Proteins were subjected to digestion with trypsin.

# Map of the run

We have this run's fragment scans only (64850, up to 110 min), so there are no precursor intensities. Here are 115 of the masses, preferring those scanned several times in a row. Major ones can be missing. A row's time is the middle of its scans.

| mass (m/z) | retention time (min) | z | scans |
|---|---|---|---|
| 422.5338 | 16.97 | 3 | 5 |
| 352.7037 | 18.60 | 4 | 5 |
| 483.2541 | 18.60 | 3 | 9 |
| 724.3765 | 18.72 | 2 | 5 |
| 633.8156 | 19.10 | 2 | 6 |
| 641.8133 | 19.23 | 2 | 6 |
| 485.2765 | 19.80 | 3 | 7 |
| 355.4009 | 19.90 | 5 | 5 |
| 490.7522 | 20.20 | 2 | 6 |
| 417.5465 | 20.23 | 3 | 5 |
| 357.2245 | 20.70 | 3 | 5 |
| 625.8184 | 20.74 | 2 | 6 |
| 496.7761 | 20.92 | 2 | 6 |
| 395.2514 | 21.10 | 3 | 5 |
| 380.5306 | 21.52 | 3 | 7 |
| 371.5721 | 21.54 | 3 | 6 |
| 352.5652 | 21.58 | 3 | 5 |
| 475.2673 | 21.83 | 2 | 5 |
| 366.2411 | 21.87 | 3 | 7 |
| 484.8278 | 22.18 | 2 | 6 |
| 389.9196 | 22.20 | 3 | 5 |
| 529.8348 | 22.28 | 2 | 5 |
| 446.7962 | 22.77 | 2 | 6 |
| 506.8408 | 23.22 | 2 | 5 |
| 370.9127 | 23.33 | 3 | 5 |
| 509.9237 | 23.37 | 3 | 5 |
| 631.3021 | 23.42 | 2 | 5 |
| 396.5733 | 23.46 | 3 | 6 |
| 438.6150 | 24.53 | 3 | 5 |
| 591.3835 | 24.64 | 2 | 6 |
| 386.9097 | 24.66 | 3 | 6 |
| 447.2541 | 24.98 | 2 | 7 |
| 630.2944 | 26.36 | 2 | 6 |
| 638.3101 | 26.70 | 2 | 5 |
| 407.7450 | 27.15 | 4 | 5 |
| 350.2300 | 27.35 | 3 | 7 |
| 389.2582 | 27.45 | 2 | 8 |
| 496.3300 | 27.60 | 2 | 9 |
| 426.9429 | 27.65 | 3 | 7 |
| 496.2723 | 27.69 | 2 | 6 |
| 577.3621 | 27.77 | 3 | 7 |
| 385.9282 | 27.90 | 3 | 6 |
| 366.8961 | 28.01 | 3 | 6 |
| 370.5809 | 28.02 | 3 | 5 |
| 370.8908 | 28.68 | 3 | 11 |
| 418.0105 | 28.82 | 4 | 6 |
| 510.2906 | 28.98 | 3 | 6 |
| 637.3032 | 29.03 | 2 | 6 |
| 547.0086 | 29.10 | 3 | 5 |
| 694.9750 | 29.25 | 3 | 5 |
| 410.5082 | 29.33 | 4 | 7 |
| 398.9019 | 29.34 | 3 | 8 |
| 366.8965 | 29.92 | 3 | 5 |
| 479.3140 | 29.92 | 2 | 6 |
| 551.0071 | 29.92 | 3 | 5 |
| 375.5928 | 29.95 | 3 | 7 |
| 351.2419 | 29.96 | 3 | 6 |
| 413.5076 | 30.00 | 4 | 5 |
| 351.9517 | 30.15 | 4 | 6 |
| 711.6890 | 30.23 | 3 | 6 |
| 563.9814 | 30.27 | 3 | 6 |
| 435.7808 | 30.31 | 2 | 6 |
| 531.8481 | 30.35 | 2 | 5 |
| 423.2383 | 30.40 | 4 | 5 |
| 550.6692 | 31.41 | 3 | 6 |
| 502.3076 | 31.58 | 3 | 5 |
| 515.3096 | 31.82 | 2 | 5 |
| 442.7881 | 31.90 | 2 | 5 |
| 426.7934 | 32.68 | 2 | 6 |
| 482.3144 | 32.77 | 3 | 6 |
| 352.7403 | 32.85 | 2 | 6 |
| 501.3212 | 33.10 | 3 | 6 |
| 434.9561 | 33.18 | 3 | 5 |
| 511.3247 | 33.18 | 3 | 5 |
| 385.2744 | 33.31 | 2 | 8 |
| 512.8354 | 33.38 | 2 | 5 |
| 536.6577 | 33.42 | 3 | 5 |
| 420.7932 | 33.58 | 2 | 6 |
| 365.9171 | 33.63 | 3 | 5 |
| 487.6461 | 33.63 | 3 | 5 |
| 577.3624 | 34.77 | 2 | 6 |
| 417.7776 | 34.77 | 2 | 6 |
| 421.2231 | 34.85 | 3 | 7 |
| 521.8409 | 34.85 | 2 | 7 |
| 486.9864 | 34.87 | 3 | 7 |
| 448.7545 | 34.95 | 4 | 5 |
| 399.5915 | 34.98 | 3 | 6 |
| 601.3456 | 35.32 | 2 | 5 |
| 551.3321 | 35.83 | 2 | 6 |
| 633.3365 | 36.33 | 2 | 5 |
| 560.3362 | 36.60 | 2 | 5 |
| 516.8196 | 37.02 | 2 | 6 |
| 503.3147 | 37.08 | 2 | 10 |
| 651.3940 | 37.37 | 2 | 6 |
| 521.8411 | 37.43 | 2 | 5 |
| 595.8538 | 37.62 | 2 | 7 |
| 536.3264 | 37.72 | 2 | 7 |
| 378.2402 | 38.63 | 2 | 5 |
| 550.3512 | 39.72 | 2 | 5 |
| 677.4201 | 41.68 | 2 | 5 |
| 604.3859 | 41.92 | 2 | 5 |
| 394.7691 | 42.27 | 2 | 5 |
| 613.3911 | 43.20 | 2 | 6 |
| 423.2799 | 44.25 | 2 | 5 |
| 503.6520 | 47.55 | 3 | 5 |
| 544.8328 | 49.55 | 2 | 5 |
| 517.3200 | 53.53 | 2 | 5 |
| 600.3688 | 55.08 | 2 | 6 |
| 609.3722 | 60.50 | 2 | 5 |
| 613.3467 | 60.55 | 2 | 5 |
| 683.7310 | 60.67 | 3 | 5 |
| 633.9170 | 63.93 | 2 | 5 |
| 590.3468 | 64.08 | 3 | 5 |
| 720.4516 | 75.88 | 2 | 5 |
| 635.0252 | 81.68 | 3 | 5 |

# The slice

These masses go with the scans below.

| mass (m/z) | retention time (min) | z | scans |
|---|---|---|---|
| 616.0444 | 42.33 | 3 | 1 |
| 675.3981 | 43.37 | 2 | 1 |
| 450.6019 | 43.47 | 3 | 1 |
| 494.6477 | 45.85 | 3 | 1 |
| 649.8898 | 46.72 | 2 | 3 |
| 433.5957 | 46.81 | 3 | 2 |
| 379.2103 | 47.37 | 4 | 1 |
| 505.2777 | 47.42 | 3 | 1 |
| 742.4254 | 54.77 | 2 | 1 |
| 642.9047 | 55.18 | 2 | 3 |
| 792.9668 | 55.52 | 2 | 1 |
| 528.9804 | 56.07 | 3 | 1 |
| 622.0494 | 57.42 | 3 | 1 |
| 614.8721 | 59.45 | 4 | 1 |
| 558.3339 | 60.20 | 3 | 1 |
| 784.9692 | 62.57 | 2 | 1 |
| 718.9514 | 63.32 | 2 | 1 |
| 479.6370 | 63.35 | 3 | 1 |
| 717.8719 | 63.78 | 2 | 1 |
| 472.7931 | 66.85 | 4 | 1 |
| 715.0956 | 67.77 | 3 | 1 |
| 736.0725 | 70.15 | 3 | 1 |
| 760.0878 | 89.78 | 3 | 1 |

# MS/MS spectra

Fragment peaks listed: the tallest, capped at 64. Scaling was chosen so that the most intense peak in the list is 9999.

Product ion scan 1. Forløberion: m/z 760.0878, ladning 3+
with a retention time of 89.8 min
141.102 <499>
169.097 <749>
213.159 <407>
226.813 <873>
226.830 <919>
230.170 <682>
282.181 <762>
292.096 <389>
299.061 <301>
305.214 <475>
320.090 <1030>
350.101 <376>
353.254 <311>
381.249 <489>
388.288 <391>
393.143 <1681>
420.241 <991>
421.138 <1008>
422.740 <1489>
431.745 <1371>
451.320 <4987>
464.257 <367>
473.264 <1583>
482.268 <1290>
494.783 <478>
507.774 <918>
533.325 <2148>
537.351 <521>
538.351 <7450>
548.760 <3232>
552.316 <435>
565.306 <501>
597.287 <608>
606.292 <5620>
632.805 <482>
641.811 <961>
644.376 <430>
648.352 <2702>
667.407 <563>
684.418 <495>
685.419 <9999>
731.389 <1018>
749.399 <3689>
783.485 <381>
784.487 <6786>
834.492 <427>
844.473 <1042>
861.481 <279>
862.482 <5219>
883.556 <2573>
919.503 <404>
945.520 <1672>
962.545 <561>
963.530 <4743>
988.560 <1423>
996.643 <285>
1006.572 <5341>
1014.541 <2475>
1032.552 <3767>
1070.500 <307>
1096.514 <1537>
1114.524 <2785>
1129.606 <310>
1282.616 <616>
Assigned peaks:
451.320 → y1 +K(+304.21)
538.351 → y2 +S
685.419 → y3 +F
784.487 → y4 +V
883.556 → y5 +V
996.643 → y6 +L
420.241 → b1 +(+304.21)-D
533.325 → b2 +I
648.352 → b3 +D
749.399 → b4 +T
862.482 → b5 +L
963.530 → b6 +T
1114.524 → b7 +C(+47.98)
1282.616 → b9 +PA
667.407 → y3-H2O
731.389 → b4-H2O
844.473 → b5-H2O
945.520 → b6-H2O
1096.514 → b7-H2O
834.492 → a5
141.102 → int PA-CO
169.097 → int PA
213.159 → int LV
282.181 → int PAL
320.090 → int C(+47.98)PA
350.101 → int TC(+47.98)P
381.249 → int PALV
421.138 → int TC(+47.98)PA
305.214 → intact tag
Match: (+304.21)-DIDTLTC(+47.98)PALVVFSK(+304.21)
Probability correct: 90%

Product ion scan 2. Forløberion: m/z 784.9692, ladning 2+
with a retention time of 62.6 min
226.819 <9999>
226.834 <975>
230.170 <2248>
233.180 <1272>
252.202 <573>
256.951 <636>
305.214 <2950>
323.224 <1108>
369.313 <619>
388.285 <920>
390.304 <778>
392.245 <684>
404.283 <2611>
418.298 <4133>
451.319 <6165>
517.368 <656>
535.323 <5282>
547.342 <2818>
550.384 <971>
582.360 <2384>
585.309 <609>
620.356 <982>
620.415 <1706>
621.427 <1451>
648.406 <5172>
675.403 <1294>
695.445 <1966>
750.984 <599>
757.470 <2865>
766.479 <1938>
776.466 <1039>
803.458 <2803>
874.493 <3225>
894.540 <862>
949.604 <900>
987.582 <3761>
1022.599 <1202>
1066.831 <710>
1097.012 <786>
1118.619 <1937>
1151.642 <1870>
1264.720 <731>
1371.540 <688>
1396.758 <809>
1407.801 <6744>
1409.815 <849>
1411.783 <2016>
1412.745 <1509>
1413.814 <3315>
Assigned peaks:
451.319 → y1 +K(+304.21)
582.360 → y2 +M
695.445 → y3 +L
766.479 → y4 +A
894.540 → y5 +Q
1022.599 → y6 +Q
1151.642 → y7 +E
418.298 → b1 +(+304.21)-L
547.342 → b2 +E
675.403 → b3 +Q
803.458 → b4 +Q
874.493 → b5 +A
987.582 → b6 +L
1118.619 → b7 +M
390.304 → a1
305.214 → intact tag
Match: (+304.21)-LEQQALMK(+304.21)
Probability correct: 99%

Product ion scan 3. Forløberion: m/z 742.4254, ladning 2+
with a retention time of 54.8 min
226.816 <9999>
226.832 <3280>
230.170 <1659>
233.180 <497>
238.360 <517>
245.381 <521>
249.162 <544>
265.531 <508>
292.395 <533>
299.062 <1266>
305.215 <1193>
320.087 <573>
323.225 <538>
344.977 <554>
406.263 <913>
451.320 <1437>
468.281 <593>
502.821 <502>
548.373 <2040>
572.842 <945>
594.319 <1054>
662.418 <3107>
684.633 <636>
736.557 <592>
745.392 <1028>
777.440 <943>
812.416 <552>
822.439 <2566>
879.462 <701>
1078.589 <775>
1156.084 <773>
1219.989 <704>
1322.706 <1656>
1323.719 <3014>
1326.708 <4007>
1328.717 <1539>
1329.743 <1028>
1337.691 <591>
Assigned peaks:
451.320 → y1 +K(+304.21)
548.373 → y2 +P
662.418 → y4 +GG
777.440 → y5 +D
1078.589 → y8 +GML
406.263 → b1 +(+304.21)-T
594.319 → b3 +GM
822.439 → b5 +LD
879.462 → b6 +G
305.215 → intact tag
Match: (+304.21)-TGMLDGGPK(+304.21)
Probability correct: 99%

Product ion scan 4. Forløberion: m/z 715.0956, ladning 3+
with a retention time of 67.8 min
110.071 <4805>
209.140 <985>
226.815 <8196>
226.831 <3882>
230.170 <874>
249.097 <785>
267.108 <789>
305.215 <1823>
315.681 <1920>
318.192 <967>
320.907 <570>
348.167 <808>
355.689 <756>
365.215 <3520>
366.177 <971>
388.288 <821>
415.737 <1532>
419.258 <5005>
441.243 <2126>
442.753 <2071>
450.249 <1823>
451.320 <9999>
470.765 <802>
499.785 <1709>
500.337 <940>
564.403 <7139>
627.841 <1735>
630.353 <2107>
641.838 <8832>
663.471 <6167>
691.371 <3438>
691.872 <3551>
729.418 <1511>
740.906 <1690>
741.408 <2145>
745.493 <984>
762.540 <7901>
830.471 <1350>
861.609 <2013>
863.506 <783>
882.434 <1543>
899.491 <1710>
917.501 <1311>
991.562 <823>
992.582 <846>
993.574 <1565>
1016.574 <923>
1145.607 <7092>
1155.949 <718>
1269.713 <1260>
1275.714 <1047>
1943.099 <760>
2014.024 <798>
Assigned peaks:
451.320 → y1 +K(+304.21)
564.403 → y2 +L
663.471 → y3 +V
762.540 → y4 +V
861.609 → y5 +V
419.258 → b1 +(+304.21)-N
630.353 → b3 +PN
729.418 → b4 +V
830.471 → b5 +T
917.501 → b6 +S
1016.574 → b7 +V
1145.607 → b8 +E
641.838 → b9²⁺ +H
691.371 → b10²⁺ +V
740.906 → b11²⁺ +V
899.491 → b6-H2O
249.097 → int EH-H2O
267.108 → int EH
348.167 → int VEH-H2O
366.177 → int VEH
110.071 → Imm-H
305.215 → intact tag
691.872 → b10²⁺ 13C
741.408 → b11²⁺ 13C
Match: (+304.21)-NPNVTSVEHVVVLK(+304.21)
Probability correct: 99%

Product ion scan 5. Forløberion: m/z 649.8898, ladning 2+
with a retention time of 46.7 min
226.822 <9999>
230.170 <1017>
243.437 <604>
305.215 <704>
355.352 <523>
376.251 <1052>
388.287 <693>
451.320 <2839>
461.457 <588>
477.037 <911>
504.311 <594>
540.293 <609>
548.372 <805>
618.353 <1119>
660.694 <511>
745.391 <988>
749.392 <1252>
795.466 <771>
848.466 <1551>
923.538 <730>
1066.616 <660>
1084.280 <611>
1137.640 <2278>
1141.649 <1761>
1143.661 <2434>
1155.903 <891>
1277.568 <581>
Assigned peaks:
451.320 → y1 +K(+304.21)
795.466 → y4 +NMV
923.538 → y6 +GA
376.251 → b1 +(+304.21)-A
504.311 → b3 +GA
618.353 → b4 +N
749.392 → b5 +M
848.466 → b6 +V
305.215 → intact tag
Match: (+304.21)-AGANMVK(+304.21)
Probability correct: 99%

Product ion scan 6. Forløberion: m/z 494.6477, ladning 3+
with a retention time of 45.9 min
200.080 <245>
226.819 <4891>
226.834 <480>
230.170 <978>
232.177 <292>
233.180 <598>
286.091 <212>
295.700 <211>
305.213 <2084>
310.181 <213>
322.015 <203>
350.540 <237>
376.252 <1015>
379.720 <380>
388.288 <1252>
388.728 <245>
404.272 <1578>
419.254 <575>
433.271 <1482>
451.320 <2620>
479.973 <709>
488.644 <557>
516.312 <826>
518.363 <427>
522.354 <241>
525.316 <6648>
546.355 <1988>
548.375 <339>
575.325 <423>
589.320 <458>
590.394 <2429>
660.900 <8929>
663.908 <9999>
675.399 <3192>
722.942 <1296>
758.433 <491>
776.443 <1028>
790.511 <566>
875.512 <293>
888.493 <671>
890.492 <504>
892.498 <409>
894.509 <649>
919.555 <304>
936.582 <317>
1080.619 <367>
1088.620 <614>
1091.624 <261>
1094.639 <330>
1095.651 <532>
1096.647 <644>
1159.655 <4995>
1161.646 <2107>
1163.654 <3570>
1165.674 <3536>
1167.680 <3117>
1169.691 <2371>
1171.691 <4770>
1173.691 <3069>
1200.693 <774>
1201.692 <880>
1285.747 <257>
Assigned peaks:
451.320 → y1 +K(+304.21)
404.272 → y4²⁺ +TVR
936.582 → y5 +E
376.252 → b1 +(+304.21)-A
433.271 → b2 +G
546.355 → b3 +L
675.399 → b4 +E
776.443 → b5 +T
875.512 → b6 +V
516.312 → b7²⁺ +R
590.394 → y2-NH3
295.700 → y2-NH3²⁺
790.511 → y4-NH3
919.555 → y5-NH3
758.433 → b5-H2O
518.363 → a3
488.644 → prec-H2O³⁺
305.213 → intact tag
Match: (+304.21)-AGLETVRK(+304.21)
Probability correct: 99%

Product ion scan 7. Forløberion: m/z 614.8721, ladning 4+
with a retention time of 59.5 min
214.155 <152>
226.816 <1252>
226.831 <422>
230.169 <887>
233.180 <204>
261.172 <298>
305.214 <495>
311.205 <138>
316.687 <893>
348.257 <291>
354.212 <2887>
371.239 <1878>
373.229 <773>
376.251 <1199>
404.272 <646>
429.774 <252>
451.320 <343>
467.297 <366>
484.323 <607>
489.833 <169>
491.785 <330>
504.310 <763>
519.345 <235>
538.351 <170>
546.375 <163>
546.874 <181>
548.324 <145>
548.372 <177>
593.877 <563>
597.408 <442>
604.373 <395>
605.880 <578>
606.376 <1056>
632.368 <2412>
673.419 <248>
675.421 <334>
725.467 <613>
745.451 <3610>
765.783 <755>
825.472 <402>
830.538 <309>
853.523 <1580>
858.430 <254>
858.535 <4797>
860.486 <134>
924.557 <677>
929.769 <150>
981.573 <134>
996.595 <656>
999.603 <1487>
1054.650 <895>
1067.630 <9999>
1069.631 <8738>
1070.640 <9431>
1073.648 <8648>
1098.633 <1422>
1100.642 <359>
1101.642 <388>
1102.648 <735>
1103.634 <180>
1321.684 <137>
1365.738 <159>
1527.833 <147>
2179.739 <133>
Assigned peaks:
404.272 → y4²⁺
1365.738 → y9
860.486 → y12²⁺ +QIL
489.833 → b3²⁺ +(+304.21)-K(+304.21)QI
546.375 → b4²⁺ +L
675.421 → b6²⁺ +EE
825.472 → b9²⁺ +AND
305.214 → intact tag
546.874 → b4²⁺ 13C
Match: (+304.21)-K(+304.21)QILEEANDVTK(+304.21)R
Probability correct: 40%
Apparently also in the isolation window: (+304.21)-AQQLLPVR, 2+, precursor 614.89. Ions: y3 371.239, y4 484.323, b2 504.310, y5 597.408, b3 632.368, y6 725.467, b4 745.451, y7 853.523, b5 858.535

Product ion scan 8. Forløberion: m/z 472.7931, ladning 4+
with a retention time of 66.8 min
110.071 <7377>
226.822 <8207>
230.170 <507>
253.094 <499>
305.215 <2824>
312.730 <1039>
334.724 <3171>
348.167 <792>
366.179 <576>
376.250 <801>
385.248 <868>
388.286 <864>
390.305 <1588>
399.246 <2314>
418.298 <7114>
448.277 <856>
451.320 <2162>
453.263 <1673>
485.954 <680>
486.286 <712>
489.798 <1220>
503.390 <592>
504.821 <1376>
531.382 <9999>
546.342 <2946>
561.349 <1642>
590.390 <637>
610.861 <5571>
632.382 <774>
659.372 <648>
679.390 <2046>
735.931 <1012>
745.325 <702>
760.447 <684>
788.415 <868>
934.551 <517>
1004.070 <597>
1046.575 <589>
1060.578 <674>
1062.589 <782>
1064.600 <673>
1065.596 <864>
Assigned peaks:
451.320 → y1 +K(+304.21)
489.798 → y5²⁺
546.342 → y6²⁺ +L
610.861 → y7²⁺ +E
679.390 → y8²⁺ +H
453.263 → y8³⁺
735.931 → y9²⁺ +L
418.298 → b1 +(+304.21)-I
531.382 → b2 +L
334.724 → b3²⁺ +H
399.246 → b4²⁺ +E
590.390 → y2-NH3
390.305 → a1
503.390 → a2
110.071 → Imm-H
305.215 → intact tag
Match: (+304.21)-ILHELELERK(+304.21)
Probability correct: 99%

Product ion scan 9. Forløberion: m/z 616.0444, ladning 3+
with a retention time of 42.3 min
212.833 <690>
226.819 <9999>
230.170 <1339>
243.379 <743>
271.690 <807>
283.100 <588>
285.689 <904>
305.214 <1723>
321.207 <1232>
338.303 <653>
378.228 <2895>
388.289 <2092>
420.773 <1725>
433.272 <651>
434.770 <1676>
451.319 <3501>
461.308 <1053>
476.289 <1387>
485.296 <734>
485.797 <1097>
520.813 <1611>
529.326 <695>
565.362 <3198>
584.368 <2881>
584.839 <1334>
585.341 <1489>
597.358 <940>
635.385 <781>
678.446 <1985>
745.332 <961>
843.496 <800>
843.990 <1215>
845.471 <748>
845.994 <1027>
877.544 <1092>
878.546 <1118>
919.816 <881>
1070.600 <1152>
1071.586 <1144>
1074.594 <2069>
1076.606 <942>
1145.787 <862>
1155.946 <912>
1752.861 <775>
Assigned peaks:
451.319 → y1 +K(+304.21)
565.362 → y2 +N
678.446 → y3 +I
877.544 → y5 +AQ
285.689 → b2²⁺ +HK(+304.21)
321.207 → b3²⁺ +A
378.228 → b4²⁺ +N
434.770 → b5²⁺ +L
485.296 → b6²⁺ +T
520.813 → b7²⁺ +A
584.839 → b8²⁺ +Q
476.289 → b6-H2O²⁺
305.214 → intact tag
585.341 → b8²⁺ 13C
878.546 → y5 13C
Match: HK(+304.21)ANLTAQINK(+304.21)
Probability correct: 99%

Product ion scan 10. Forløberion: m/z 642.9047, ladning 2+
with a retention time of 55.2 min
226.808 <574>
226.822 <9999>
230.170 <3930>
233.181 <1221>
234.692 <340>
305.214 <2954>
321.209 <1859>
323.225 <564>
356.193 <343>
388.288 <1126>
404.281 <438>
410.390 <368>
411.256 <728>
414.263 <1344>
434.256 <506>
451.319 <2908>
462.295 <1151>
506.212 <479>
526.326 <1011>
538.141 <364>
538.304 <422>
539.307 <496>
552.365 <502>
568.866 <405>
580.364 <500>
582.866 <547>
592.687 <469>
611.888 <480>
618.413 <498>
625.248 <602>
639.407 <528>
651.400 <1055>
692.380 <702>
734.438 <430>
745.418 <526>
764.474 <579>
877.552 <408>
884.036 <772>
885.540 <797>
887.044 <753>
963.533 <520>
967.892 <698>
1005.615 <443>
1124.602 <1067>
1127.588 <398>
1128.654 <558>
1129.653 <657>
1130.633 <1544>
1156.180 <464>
Assigned peaks: none made
Match: no reliable match

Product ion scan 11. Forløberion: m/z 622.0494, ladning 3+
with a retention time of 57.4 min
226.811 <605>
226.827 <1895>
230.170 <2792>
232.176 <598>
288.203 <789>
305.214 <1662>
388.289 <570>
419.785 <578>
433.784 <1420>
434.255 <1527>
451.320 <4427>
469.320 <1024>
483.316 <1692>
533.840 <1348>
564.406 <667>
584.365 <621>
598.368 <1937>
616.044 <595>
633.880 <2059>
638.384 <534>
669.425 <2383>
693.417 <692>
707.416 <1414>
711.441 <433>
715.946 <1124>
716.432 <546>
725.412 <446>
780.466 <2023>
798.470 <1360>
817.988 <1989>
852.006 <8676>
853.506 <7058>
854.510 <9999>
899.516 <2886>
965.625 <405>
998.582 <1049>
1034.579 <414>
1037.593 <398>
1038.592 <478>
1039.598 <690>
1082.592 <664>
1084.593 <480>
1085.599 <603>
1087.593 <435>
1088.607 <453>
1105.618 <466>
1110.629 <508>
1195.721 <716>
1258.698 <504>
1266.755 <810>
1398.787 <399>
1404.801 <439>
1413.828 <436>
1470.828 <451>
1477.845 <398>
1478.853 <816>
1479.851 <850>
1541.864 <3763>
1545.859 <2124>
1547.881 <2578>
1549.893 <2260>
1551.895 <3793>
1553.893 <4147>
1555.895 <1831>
Assigned peaks:
451.320 → y1 +K(+304.21)
669.425 → y3 +AF
798.470 → y4 +E
899.516 → y5 +T
998.582 → y6 +V
715.946 → y7²⁺ +K(+304.21)
434.255 → b1 +(+304.21)-E
433.784 → b2²⁺ +K(+304.21)
965.625 → b3 +V
483.316 → b3²⁺
533.840 → b4²⁺ +T
1195.721 → b5 +E
598.368 → b5²⁺
1266.755 → b6 +A
633.880 → b6²⁺
1413.828 → b7 +F
707.416 → b7²⁺
780.466 → y4-H2O
616.044 → prec-H2O³⁺
305.214 → intact tag
Match: (+304.21)-EK(+304.21)VTEAFK(+304.21)
Probability correct: 99%

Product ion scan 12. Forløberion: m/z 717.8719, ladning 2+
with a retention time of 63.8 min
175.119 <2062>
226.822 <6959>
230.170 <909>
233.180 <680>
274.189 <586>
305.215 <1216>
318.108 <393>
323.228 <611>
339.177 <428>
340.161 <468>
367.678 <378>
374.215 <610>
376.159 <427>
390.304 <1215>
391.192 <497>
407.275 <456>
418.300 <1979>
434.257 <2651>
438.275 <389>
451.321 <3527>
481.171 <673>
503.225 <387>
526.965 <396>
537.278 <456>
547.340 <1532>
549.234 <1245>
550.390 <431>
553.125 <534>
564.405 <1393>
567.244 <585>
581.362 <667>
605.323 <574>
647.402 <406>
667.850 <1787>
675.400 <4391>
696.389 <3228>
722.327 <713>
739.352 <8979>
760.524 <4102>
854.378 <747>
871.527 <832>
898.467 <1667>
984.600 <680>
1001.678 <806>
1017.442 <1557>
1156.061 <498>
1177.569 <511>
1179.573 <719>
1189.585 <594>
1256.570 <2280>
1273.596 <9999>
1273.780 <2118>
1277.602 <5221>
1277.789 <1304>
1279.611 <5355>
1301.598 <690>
Assigned peaks:
175.119 → y1 +R
374.215 → y3 +QA
537.278 → y4 +Y
739.352 → y5 +W(+15.99)
854.378 → y6 +D
1017.442 → y7 +Y
418.300 → b1 +(+304.21)-I
581.362 → b2 +Y
696.389 → b3 +D
898.467 → b4 +W(+15.99)
1189.585 → b6 +YQ
722.327 → y5-NH3
390.304 → a1
481.171 → int YDW(+15.99)
305.215 → intact tag
Match: (+304.21)-IYDW(+15.99)YQAR
Probability correct: 90%

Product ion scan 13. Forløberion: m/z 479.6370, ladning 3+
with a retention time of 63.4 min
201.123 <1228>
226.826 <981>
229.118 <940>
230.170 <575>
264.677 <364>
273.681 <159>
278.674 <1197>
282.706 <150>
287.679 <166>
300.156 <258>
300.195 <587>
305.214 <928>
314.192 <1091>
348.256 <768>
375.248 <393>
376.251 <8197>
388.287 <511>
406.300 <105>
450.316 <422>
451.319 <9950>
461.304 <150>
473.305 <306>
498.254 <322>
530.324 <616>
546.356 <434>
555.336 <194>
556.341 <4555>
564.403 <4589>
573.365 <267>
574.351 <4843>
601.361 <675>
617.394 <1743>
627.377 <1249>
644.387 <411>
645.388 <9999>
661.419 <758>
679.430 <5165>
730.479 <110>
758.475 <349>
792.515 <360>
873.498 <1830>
Assigned peaks:
451.319 → y1 +K(+304.21)
564.403 → y2 +L
282.706 → y2²⁺
679.430 → y3 +D
792.515 → y4 +I
376.251 → b1 +(+304.21)-A
473.305 → b2 +P
574.351 → b3 +T
645.388 → b4 +A
758.475 → b5 +I
873.498 → b6 +D
661.419 → y3-H2O
556.341 → b3-H2O
627.377 → b4-H2O
348.256 → a1
546.356 → a3
617.394 → a4
730.479 → a5
201.123 → int ID-CO
229.118 → int ID
300.156 → int AID
498.254 → int PTAID
305.214 → intact tag
Match: (+304.21)-APTAIDLK(+304.21)
Probability correct: 99%

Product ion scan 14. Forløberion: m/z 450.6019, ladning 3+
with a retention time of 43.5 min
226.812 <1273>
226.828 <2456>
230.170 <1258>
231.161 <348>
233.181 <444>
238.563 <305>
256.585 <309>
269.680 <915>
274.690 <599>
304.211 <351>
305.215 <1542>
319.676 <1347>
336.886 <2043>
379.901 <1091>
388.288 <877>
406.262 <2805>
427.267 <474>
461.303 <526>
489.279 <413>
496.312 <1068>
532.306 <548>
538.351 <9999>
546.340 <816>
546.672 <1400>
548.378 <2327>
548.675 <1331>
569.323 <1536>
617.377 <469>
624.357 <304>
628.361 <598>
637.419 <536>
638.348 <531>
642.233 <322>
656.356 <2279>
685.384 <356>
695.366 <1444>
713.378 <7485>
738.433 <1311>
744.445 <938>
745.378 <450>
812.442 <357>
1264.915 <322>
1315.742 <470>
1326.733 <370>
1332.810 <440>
Assigned peaks:
538.351 → y2 +SK(+304.21)
269.680 → y2²⁺
637.419 → y3 +V
406.262 → b1 +(+304.21)-T
569.323 → b2 +Y
656.356 → b3 +S
713.378 → b4 +G
812.442 → b5 +V
638.348 → b3-H2O
695.366 → b4-H2O
628.361 → a3
685.384 → a4
305.215 → intact tag
Match: (+304.21)-TYSGVSK(+304.21)
Probability correct: 99%

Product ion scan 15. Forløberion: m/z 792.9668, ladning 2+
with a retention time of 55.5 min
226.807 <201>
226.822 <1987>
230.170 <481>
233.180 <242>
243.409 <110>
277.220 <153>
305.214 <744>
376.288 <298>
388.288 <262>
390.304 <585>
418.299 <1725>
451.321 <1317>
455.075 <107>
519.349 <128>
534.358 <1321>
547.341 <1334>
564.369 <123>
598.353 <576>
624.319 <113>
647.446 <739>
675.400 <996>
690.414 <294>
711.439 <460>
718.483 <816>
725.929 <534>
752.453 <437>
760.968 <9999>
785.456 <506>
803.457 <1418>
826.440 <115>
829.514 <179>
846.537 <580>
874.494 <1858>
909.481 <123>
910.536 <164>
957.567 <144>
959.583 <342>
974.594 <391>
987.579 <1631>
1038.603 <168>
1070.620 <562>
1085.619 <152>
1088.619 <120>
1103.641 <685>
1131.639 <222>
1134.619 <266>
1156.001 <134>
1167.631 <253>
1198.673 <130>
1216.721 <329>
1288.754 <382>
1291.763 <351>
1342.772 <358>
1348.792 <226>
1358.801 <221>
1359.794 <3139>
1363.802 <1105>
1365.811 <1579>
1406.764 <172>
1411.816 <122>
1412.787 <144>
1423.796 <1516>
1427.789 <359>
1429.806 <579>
Against scan 2, this peptide measures about 16.00 Da heavier. Recurring here: that scan's b1, b2, b3, b4, b5, b6 and y1. Moved by the same mass: scan 2's b7 to 1134.619, y2 to 598.353, y3 to 711.439, y5 to 910.536, y6 to 1038.603.
Assigned peaks:
451.321 → y1 +K(+304.21)
598.353 → y2 +M(+15.99)
711.439 → y3 +L
910.536 → y5 +QA
1038.603 → y6 +Q
1167.631 → y7 +E
418.299 → b1 +(+304.21)-L
547.341 → b2 +E
675.400 → b3 +Q
803.457 → b4 +Q
874.494 → b5 +A
987.579 → b6 +L
1134.619 → b7 +M(+15.99)
534.358 → y2-CH4SO
718.483 → y4-CH4SO
846.537 → y5-CH4SO
974.594 → y6-CH4SO
1103.641 → y7-CH4SO
1070.620 → b7-CH4SO
390.304 → a1
519.349 → a2
959.583 → a6
760.968 → prec-CH4SO²⁺
305.214 → intact tag
Match: (+304.21)-LEQQALM(+15.99)K(+304.21)
Probability correct: 99%

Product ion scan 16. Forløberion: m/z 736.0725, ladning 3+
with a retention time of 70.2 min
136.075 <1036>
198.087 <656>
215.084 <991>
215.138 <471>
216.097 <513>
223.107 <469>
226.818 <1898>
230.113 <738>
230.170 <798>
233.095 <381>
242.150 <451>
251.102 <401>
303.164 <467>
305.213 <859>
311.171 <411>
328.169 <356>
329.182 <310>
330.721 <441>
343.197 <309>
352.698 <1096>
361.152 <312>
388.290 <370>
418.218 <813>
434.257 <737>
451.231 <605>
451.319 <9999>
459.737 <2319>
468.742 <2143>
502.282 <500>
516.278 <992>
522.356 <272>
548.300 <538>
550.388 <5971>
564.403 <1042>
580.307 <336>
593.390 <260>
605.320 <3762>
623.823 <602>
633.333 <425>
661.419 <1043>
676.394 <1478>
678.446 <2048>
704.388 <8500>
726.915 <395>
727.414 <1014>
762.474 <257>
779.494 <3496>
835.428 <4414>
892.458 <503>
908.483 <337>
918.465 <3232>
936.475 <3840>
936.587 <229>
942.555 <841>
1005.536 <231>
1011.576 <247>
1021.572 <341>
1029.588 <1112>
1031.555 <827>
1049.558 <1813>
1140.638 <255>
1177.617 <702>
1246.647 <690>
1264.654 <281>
Assigned peaks:
451.319 → y1 +K(+304.21)
550.388 → y2 +V
678.446 → y3 +Q
779.494 → y4 +T
942.555 → y5 +Y
1029.588 → y6 +S
434.257 → b1 +(+304.21)-E
548.300 → b2 +N
605.320 → b3 +G
704.388 → b4 +V
835.428 → b5 +M
936.475 → b6 +T
1049.558 → b7 +L
1177.617 → b8 +Q
1264.654 → b9 +S
661.419 → y3-NH3
1011.576 → y6-H2O
918.465 → b6-H2O
1031.555 → b7-H2O
1246.647 → b9-H2O
676.394 → a4
908.483 → a6
198.087 → int QS-H2O
215.084 → int MT-H2O
215.138 → int TL
216.097 → int QS
223.107 → int SY-CO
230.113 → int TQ
233.095 → int MT
242.150 → int LQ
251.102 → int SY
311.171 → int LQS-H2O
329.182 → int LQS
343.197 → int TLQ
136.075 → Imm-Y
305.213 → intact tag
Match: (+304.21)-ENGVMTLQSYTQVK(+304.21)
Probability correct: 99%

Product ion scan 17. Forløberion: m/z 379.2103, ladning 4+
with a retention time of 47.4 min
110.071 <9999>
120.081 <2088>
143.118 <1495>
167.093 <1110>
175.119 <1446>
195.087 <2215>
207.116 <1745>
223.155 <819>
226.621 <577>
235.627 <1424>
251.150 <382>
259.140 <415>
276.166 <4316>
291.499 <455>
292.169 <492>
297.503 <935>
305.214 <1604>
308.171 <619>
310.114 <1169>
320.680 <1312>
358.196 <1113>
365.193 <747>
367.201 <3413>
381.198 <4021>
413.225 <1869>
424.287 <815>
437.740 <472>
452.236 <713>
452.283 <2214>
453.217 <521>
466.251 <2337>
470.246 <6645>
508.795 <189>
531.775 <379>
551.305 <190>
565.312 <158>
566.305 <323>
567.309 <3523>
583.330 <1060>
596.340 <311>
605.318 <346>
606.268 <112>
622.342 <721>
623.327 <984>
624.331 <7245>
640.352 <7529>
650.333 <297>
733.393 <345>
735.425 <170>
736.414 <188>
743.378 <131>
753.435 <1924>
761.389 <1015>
Assigned peaks:
175.119 → y1 +R
276.166 → y2 +T
413.225 → y3 +H
207.116 → y3²⁺
470.246 → y4 +G
235.627 → y4²⁺
583.330 → y5 +I
292.169 → y5²⁺
640.352 → y6 +G
320.680 → y6²⁺
753.435 → y7 +I
297.503 → y8³⁺ +H
531.775 → y10²⁺ +DG
452.283 → b1 +(+304.21)-F
567.309 → b2 +D
624.331 → b3 +G
761.389 → b4 +H
381.198 → b4²⁺
437.740 → b5²⁺ +I
466.251 → b6²⁺ +G
551.305 → b8²⁺ +IG
259.140 → y2-NH3
452.236 → y4-H2O
453.217 → y4-NH3
226.621 → y4-H2O²⁺
566.305 → y5-NH3
622.342 → y6-H2O
623.327 → y6-NH3
735.425 → y7-H2O
736.414 → y7-NH3
743.378 → b4-H2O
424.287 → a1
596.340 → a3
733.393 → a4
167.093 → int GH-CO
195.087 → int GH
223.155 → int HI-CO
251.150 → int HI
308.171 → int GHI
310.114 → int DGH
365.193 → int GHIG
110.071 → Imm-H
120.081 → Imm-F
305.214 → intact tag
Match: (+304.21)-FDGHIGIGHTR
Probability correct: 99%

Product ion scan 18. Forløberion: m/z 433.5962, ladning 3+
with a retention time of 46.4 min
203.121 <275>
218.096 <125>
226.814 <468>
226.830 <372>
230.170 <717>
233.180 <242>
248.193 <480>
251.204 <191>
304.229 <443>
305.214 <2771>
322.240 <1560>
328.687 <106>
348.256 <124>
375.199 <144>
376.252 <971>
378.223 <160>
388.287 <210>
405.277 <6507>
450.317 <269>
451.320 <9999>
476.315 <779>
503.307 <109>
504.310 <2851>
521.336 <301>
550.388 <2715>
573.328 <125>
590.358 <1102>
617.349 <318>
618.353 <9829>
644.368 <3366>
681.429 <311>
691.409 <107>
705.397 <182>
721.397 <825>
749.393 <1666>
The same neutral mass as scan 5, at another charge and at about the same time. Shared peaks include that scan's b1, b3, b4, b5 and y1.
Assigned peaks:
451.320 → y1 +K(+304.21)
550.388 → y2 +V
681.429 → y3 +M
376.252 → b1 +(+304.21)-A
504.310 → b3 +GA
618.353 → b4 +N
749.393 → b5 +M
348.256 → a1
405.277 → a2
476.315 → a3
590.358 → a4
721.397 → a5
305.214 → intact tag
Match: (+304.21)-AGANMVK(+304.21)
Probability correct: 99%

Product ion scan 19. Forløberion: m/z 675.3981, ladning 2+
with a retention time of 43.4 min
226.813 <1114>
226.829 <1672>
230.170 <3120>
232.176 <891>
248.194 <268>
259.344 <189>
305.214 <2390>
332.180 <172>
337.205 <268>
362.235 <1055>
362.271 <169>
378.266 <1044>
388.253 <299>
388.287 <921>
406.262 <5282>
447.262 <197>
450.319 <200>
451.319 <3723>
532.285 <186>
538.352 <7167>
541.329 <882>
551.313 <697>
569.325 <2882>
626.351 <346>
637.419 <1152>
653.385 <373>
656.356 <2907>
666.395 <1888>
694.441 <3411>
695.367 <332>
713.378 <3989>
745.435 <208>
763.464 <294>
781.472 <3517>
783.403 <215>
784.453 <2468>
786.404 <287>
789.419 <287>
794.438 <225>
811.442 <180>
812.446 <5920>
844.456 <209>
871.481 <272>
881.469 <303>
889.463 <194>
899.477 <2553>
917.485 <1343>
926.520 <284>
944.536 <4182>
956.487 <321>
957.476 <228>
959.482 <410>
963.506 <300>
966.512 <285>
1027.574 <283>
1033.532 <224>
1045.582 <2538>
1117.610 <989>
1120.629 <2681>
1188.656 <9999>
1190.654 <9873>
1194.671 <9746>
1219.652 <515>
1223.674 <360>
Same neutral mass as scan 14, at another charge and at about the same time. Shared peaks include scan 14's b1, b2, b3, b4, b5, y2 and y3.
Assigned peaks:
451.319 → y1 +K(+304.21)
538.352 → y2 +S
637.419 → y3 +V
694.441 → y4 +G
781.472 → y5 +S
944.536 → y6 +Y
406.262 → b1 +(+304.21)-T
569.325 → b2 +Y
656.356 → b3 +S
713.378 → b4 +G
812.446 → b5 +V
899.477 → b6 +S
763.464 → y5-H2O
926.520 → y6-H2O
551.313 → b2-H2O
695.367 → b4-H2O
794.438 → b5-H2O
881.469 → b6-H2O
378.266 → a1
541.329 → a2
784.453 → a5
871.481 → a6
666.395 → prec-H2O²⁺
305.214 → intact tag
Match: (+304.21)-TYSGVSK(+304.21)
Probability correct: 99%

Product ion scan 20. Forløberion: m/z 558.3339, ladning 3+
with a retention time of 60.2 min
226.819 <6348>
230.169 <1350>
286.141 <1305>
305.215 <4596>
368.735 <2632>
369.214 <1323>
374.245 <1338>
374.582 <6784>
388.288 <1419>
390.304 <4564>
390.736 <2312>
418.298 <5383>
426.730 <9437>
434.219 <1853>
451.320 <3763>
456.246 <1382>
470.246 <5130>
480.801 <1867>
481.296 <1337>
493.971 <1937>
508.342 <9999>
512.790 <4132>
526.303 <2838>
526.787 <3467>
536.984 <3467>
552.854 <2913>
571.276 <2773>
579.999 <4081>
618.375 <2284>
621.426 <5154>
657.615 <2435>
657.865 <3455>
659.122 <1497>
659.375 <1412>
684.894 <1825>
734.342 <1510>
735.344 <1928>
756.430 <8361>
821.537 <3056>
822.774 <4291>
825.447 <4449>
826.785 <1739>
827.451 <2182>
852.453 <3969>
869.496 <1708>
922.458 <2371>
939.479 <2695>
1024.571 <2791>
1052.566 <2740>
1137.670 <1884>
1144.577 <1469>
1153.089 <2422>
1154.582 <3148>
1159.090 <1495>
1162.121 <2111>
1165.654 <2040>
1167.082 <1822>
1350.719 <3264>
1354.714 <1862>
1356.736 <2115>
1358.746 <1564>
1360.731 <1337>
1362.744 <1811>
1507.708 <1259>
Assigned peaks:
451.320 → y1 +K(+304.21)
508.342 → y2 +G
621.426 → y3 +I
821.537 → y5 +SI
369.214 → b3²⁺ +(+304.21)-RFE
852.453 → b4 +D
426.730 → b4²⁺
939.479 → b5 +S
470.246 → b5²⁺
1052.566 → b6 +I
526.787 → b6²⁺
1165.654 → b7 +I
922.458 → b5-NH3
1024.571 → a6
305.215 → intact tag
Match: (+304.21)-RFEDSIIGK(+304.21)
Probability correct: 99%

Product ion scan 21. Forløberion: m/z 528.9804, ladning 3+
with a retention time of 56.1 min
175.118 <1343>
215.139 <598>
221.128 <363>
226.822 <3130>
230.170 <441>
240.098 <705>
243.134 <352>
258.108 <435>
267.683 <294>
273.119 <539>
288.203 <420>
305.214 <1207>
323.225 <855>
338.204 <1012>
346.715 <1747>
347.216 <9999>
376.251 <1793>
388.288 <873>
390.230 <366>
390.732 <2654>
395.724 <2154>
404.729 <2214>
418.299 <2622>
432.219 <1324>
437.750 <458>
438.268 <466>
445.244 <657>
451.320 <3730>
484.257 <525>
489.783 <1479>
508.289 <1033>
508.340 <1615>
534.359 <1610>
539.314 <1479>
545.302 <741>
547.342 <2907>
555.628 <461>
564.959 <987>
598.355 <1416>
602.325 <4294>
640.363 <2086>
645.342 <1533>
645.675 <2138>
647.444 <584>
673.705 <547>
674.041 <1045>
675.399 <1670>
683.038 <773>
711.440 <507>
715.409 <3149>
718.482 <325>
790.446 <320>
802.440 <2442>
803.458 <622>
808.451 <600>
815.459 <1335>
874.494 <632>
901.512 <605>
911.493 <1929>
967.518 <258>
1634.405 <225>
The same neutral mass as scan 15, at another charge. Recurring here: scan 15's b1, b2, b3, b4, b5, y1, y2 and y3.
Assigned peaks:
451.320 → y1 +K(+304.21)
598.355 → y2 +M(+15.99)
711.440 → y3 +L
418.299 → b1 +(+304.21)-L
547.342 → b2 +E
675.399 → b3 +Q
803.458 → b4 +Q
874.494 → b5 +A
534.359 → y2-CH4SO
647.444 → y3-CH4SO
718.482 → y4-CH4SO
305.214 → intact tag
Match: (+304.21)-LEQQALM(+15.99)K(+304.21)
Probability correct: 99%

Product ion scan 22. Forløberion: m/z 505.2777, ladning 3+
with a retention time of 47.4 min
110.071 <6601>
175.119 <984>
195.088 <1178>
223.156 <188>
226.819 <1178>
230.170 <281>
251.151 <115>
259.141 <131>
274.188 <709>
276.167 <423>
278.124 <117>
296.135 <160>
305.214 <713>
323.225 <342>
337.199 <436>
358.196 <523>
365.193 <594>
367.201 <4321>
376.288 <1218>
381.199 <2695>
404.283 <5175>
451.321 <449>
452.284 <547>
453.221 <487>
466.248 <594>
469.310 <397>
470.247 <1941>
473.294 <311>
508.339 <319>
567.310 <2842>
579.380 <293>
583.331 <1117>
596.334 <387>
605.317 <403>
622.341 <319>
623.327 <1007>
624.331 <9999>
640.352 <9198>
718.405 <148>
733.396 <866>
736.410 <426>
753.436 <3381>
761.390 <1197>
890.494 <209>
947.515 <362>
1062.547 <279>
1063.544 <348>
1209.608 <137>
The same neutral mass as scan 17, at another charge and at about the same time. Shared peaks include scan 17's b4²⁺, b6²⁺, y1, y2, y4, y5, y6 and y7.
Assigned peaks:
175.119 → y1 +R
276.167 → y2 +T
470.247 → y4 +GH
583.331 → y5 +I
640.352 → y6 +G
753.436 → y7 +I
890.494 → y8 +H
947.515 → y9 +G
1062.547 → y10 +D
452.284 → b1 +(+304.21)-F
567.310 → b2 +D
624.331 → b3 +G
761.390 → b4 +H
381.199 → b4²⁺
466.248 → b6²⁺ +IG
259.141 → y2-NH3
453.221 → y4-NH3
622.341 → y6-H2O
623.327 → y6-NH3
736.410 → y7-NH3
596.334 → a3
733.396 → a4
195.088 → int GH
223.156 → int HI-CO
251.151 → int HI
278.124 → int GHT-H2O
296.135 → int GHT
365.193 → int GHIG
110.071 → Imm-H
305.214 → intact tag
1063.544 → y10 13C
Match: (+304.21)-FDGHIGIGHTR
Probability correct: 99%

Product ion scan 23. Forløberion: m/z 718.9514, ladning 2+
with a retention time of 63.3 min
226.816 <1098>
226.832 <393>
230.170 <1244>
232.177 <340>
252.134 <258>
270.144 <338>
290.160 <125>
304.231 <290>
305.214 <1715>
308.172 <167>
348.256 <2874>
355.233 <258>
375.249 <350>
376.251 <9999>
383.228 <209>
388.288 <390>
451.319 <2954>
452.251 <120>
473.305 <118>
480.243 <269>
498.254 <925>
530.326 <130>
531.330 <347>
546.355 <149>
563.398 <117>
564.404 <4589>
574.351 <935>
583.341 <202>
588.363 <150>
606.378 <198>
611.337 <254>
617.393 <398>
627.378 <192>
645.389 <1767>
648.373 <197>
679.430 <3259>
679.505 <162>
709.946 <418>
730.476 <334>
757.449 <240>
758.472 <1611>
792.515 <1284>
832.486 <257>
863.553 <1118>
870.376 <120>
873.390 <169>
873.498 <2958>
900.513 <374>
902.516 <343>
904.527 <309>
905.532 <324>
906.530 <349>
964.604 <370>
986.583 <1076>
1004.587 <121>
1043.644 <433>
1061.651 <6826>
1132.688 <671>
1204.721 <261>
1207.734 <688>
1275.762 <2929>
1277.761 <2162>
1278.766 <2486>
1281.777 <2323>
The same neutral mass as scan 13, in a different charge state and at about the same time. Recurring here: scan 13's b3, b4, b5, b6, y1, y2, y3 and y4.
Assigned peaks:
451.319 → y1 +K(+304.21)
564.404 → y2 +L
679.430 → y3 +D
792.515 → y4 +I
863.553 → y5 +A
964.604 → y6 +T
1061.651 → y7 +P
531.330 → y7²⁺
376.251 → b1 +(+304.21)-A
473.305 → b2 +P
574.351 → b3 +T
645.389 → b4 +A
758.472 → b5 +I
873.498 → b6 +D
986.583 → b7 +L
1043.644 → y7-H2O
627.378 → b4-H2O
348.256 → a1
546.355 → a3
617.393 → a4
730.476 → a5
709.946 → prec-H2O²⁺
252.134 → int PTA-H2O
270.144 → int PTA
383.228 → int PTAI
498.254 → int PTAID
611.337 → int PTAIDL
305.214 → intact tag
Match: (+304.21)-APTAIDLK(+304.21)
Probability correct: 99%

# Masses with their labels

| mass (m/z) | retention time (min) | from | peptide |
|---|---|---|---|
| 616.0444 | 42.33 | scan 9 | HK(+304.21)ANLTAQINK(+304.21) |
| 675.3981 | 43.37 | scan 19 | (+304.21)-TYSGVSK(+304.21) |
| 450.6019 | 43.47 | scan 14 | (+304.21)-TYSGVSK(+304.21) |
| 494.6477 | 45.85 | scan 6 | (+304.21)-AGLETVRK(+304.21) |
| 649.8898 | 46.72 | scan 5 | (+304.21)-AGANMVK(+304.21) |
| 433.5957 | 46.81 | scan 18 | (+304.21)-AGANMVK(+304.21) |
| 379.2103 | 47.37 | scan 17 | (+304.21)-FDGHIGIGHTR |
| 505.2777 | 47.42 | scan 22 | (+304.21)-FDGHIGIGHTR |
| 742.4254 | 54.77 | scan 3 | (+304.21)-TGMLDGGPK(+304.21) |
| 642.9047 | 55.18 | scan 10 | unassigned |
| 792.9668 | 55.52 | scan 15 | (+304.21)-LEQQALM(+15.99)K(+304.21) |
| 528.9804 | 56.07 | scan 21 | (+304.21)-LEQQALM(+15.99)K(+304.21) |
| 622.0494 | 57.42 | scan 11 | (+304.21)-EK(+304.21)VTEAFK(+304.21) |
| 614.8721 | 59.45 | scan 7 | (+304.21)-K(+304.21)QILEEANDVTK(+304.21)R (only a guess) |
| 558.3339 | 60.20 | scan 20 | (+304.21)-RFEDSIIGK(+304.21) |
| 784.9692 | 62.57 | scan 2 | (+304.21)-LEQQALMK(+304.21) |
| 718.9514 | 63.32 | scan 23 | (+304.21)-APTAIDLK(+304.21) |
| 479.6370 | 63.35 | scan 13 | (+304.21)-APTAIDLK(+304.21) |
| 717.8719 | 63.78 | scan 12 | (+304.21)-IYDW(+15.99)YQAR |
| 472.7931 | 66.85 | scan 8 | (+304.21)-ILHELELERK(+304.21) |
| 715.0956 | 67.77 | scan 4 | (+304.21)-NPNVTSVEHVVVLK(+304.21) |
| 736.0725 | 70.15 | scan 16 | (+304.21)-ENGVMTLQSYTQVK(+304.21) |
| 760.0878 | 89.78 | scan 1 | (+304.21)-DIDTLTC(+47.98)PALVVFSK(+304.21) |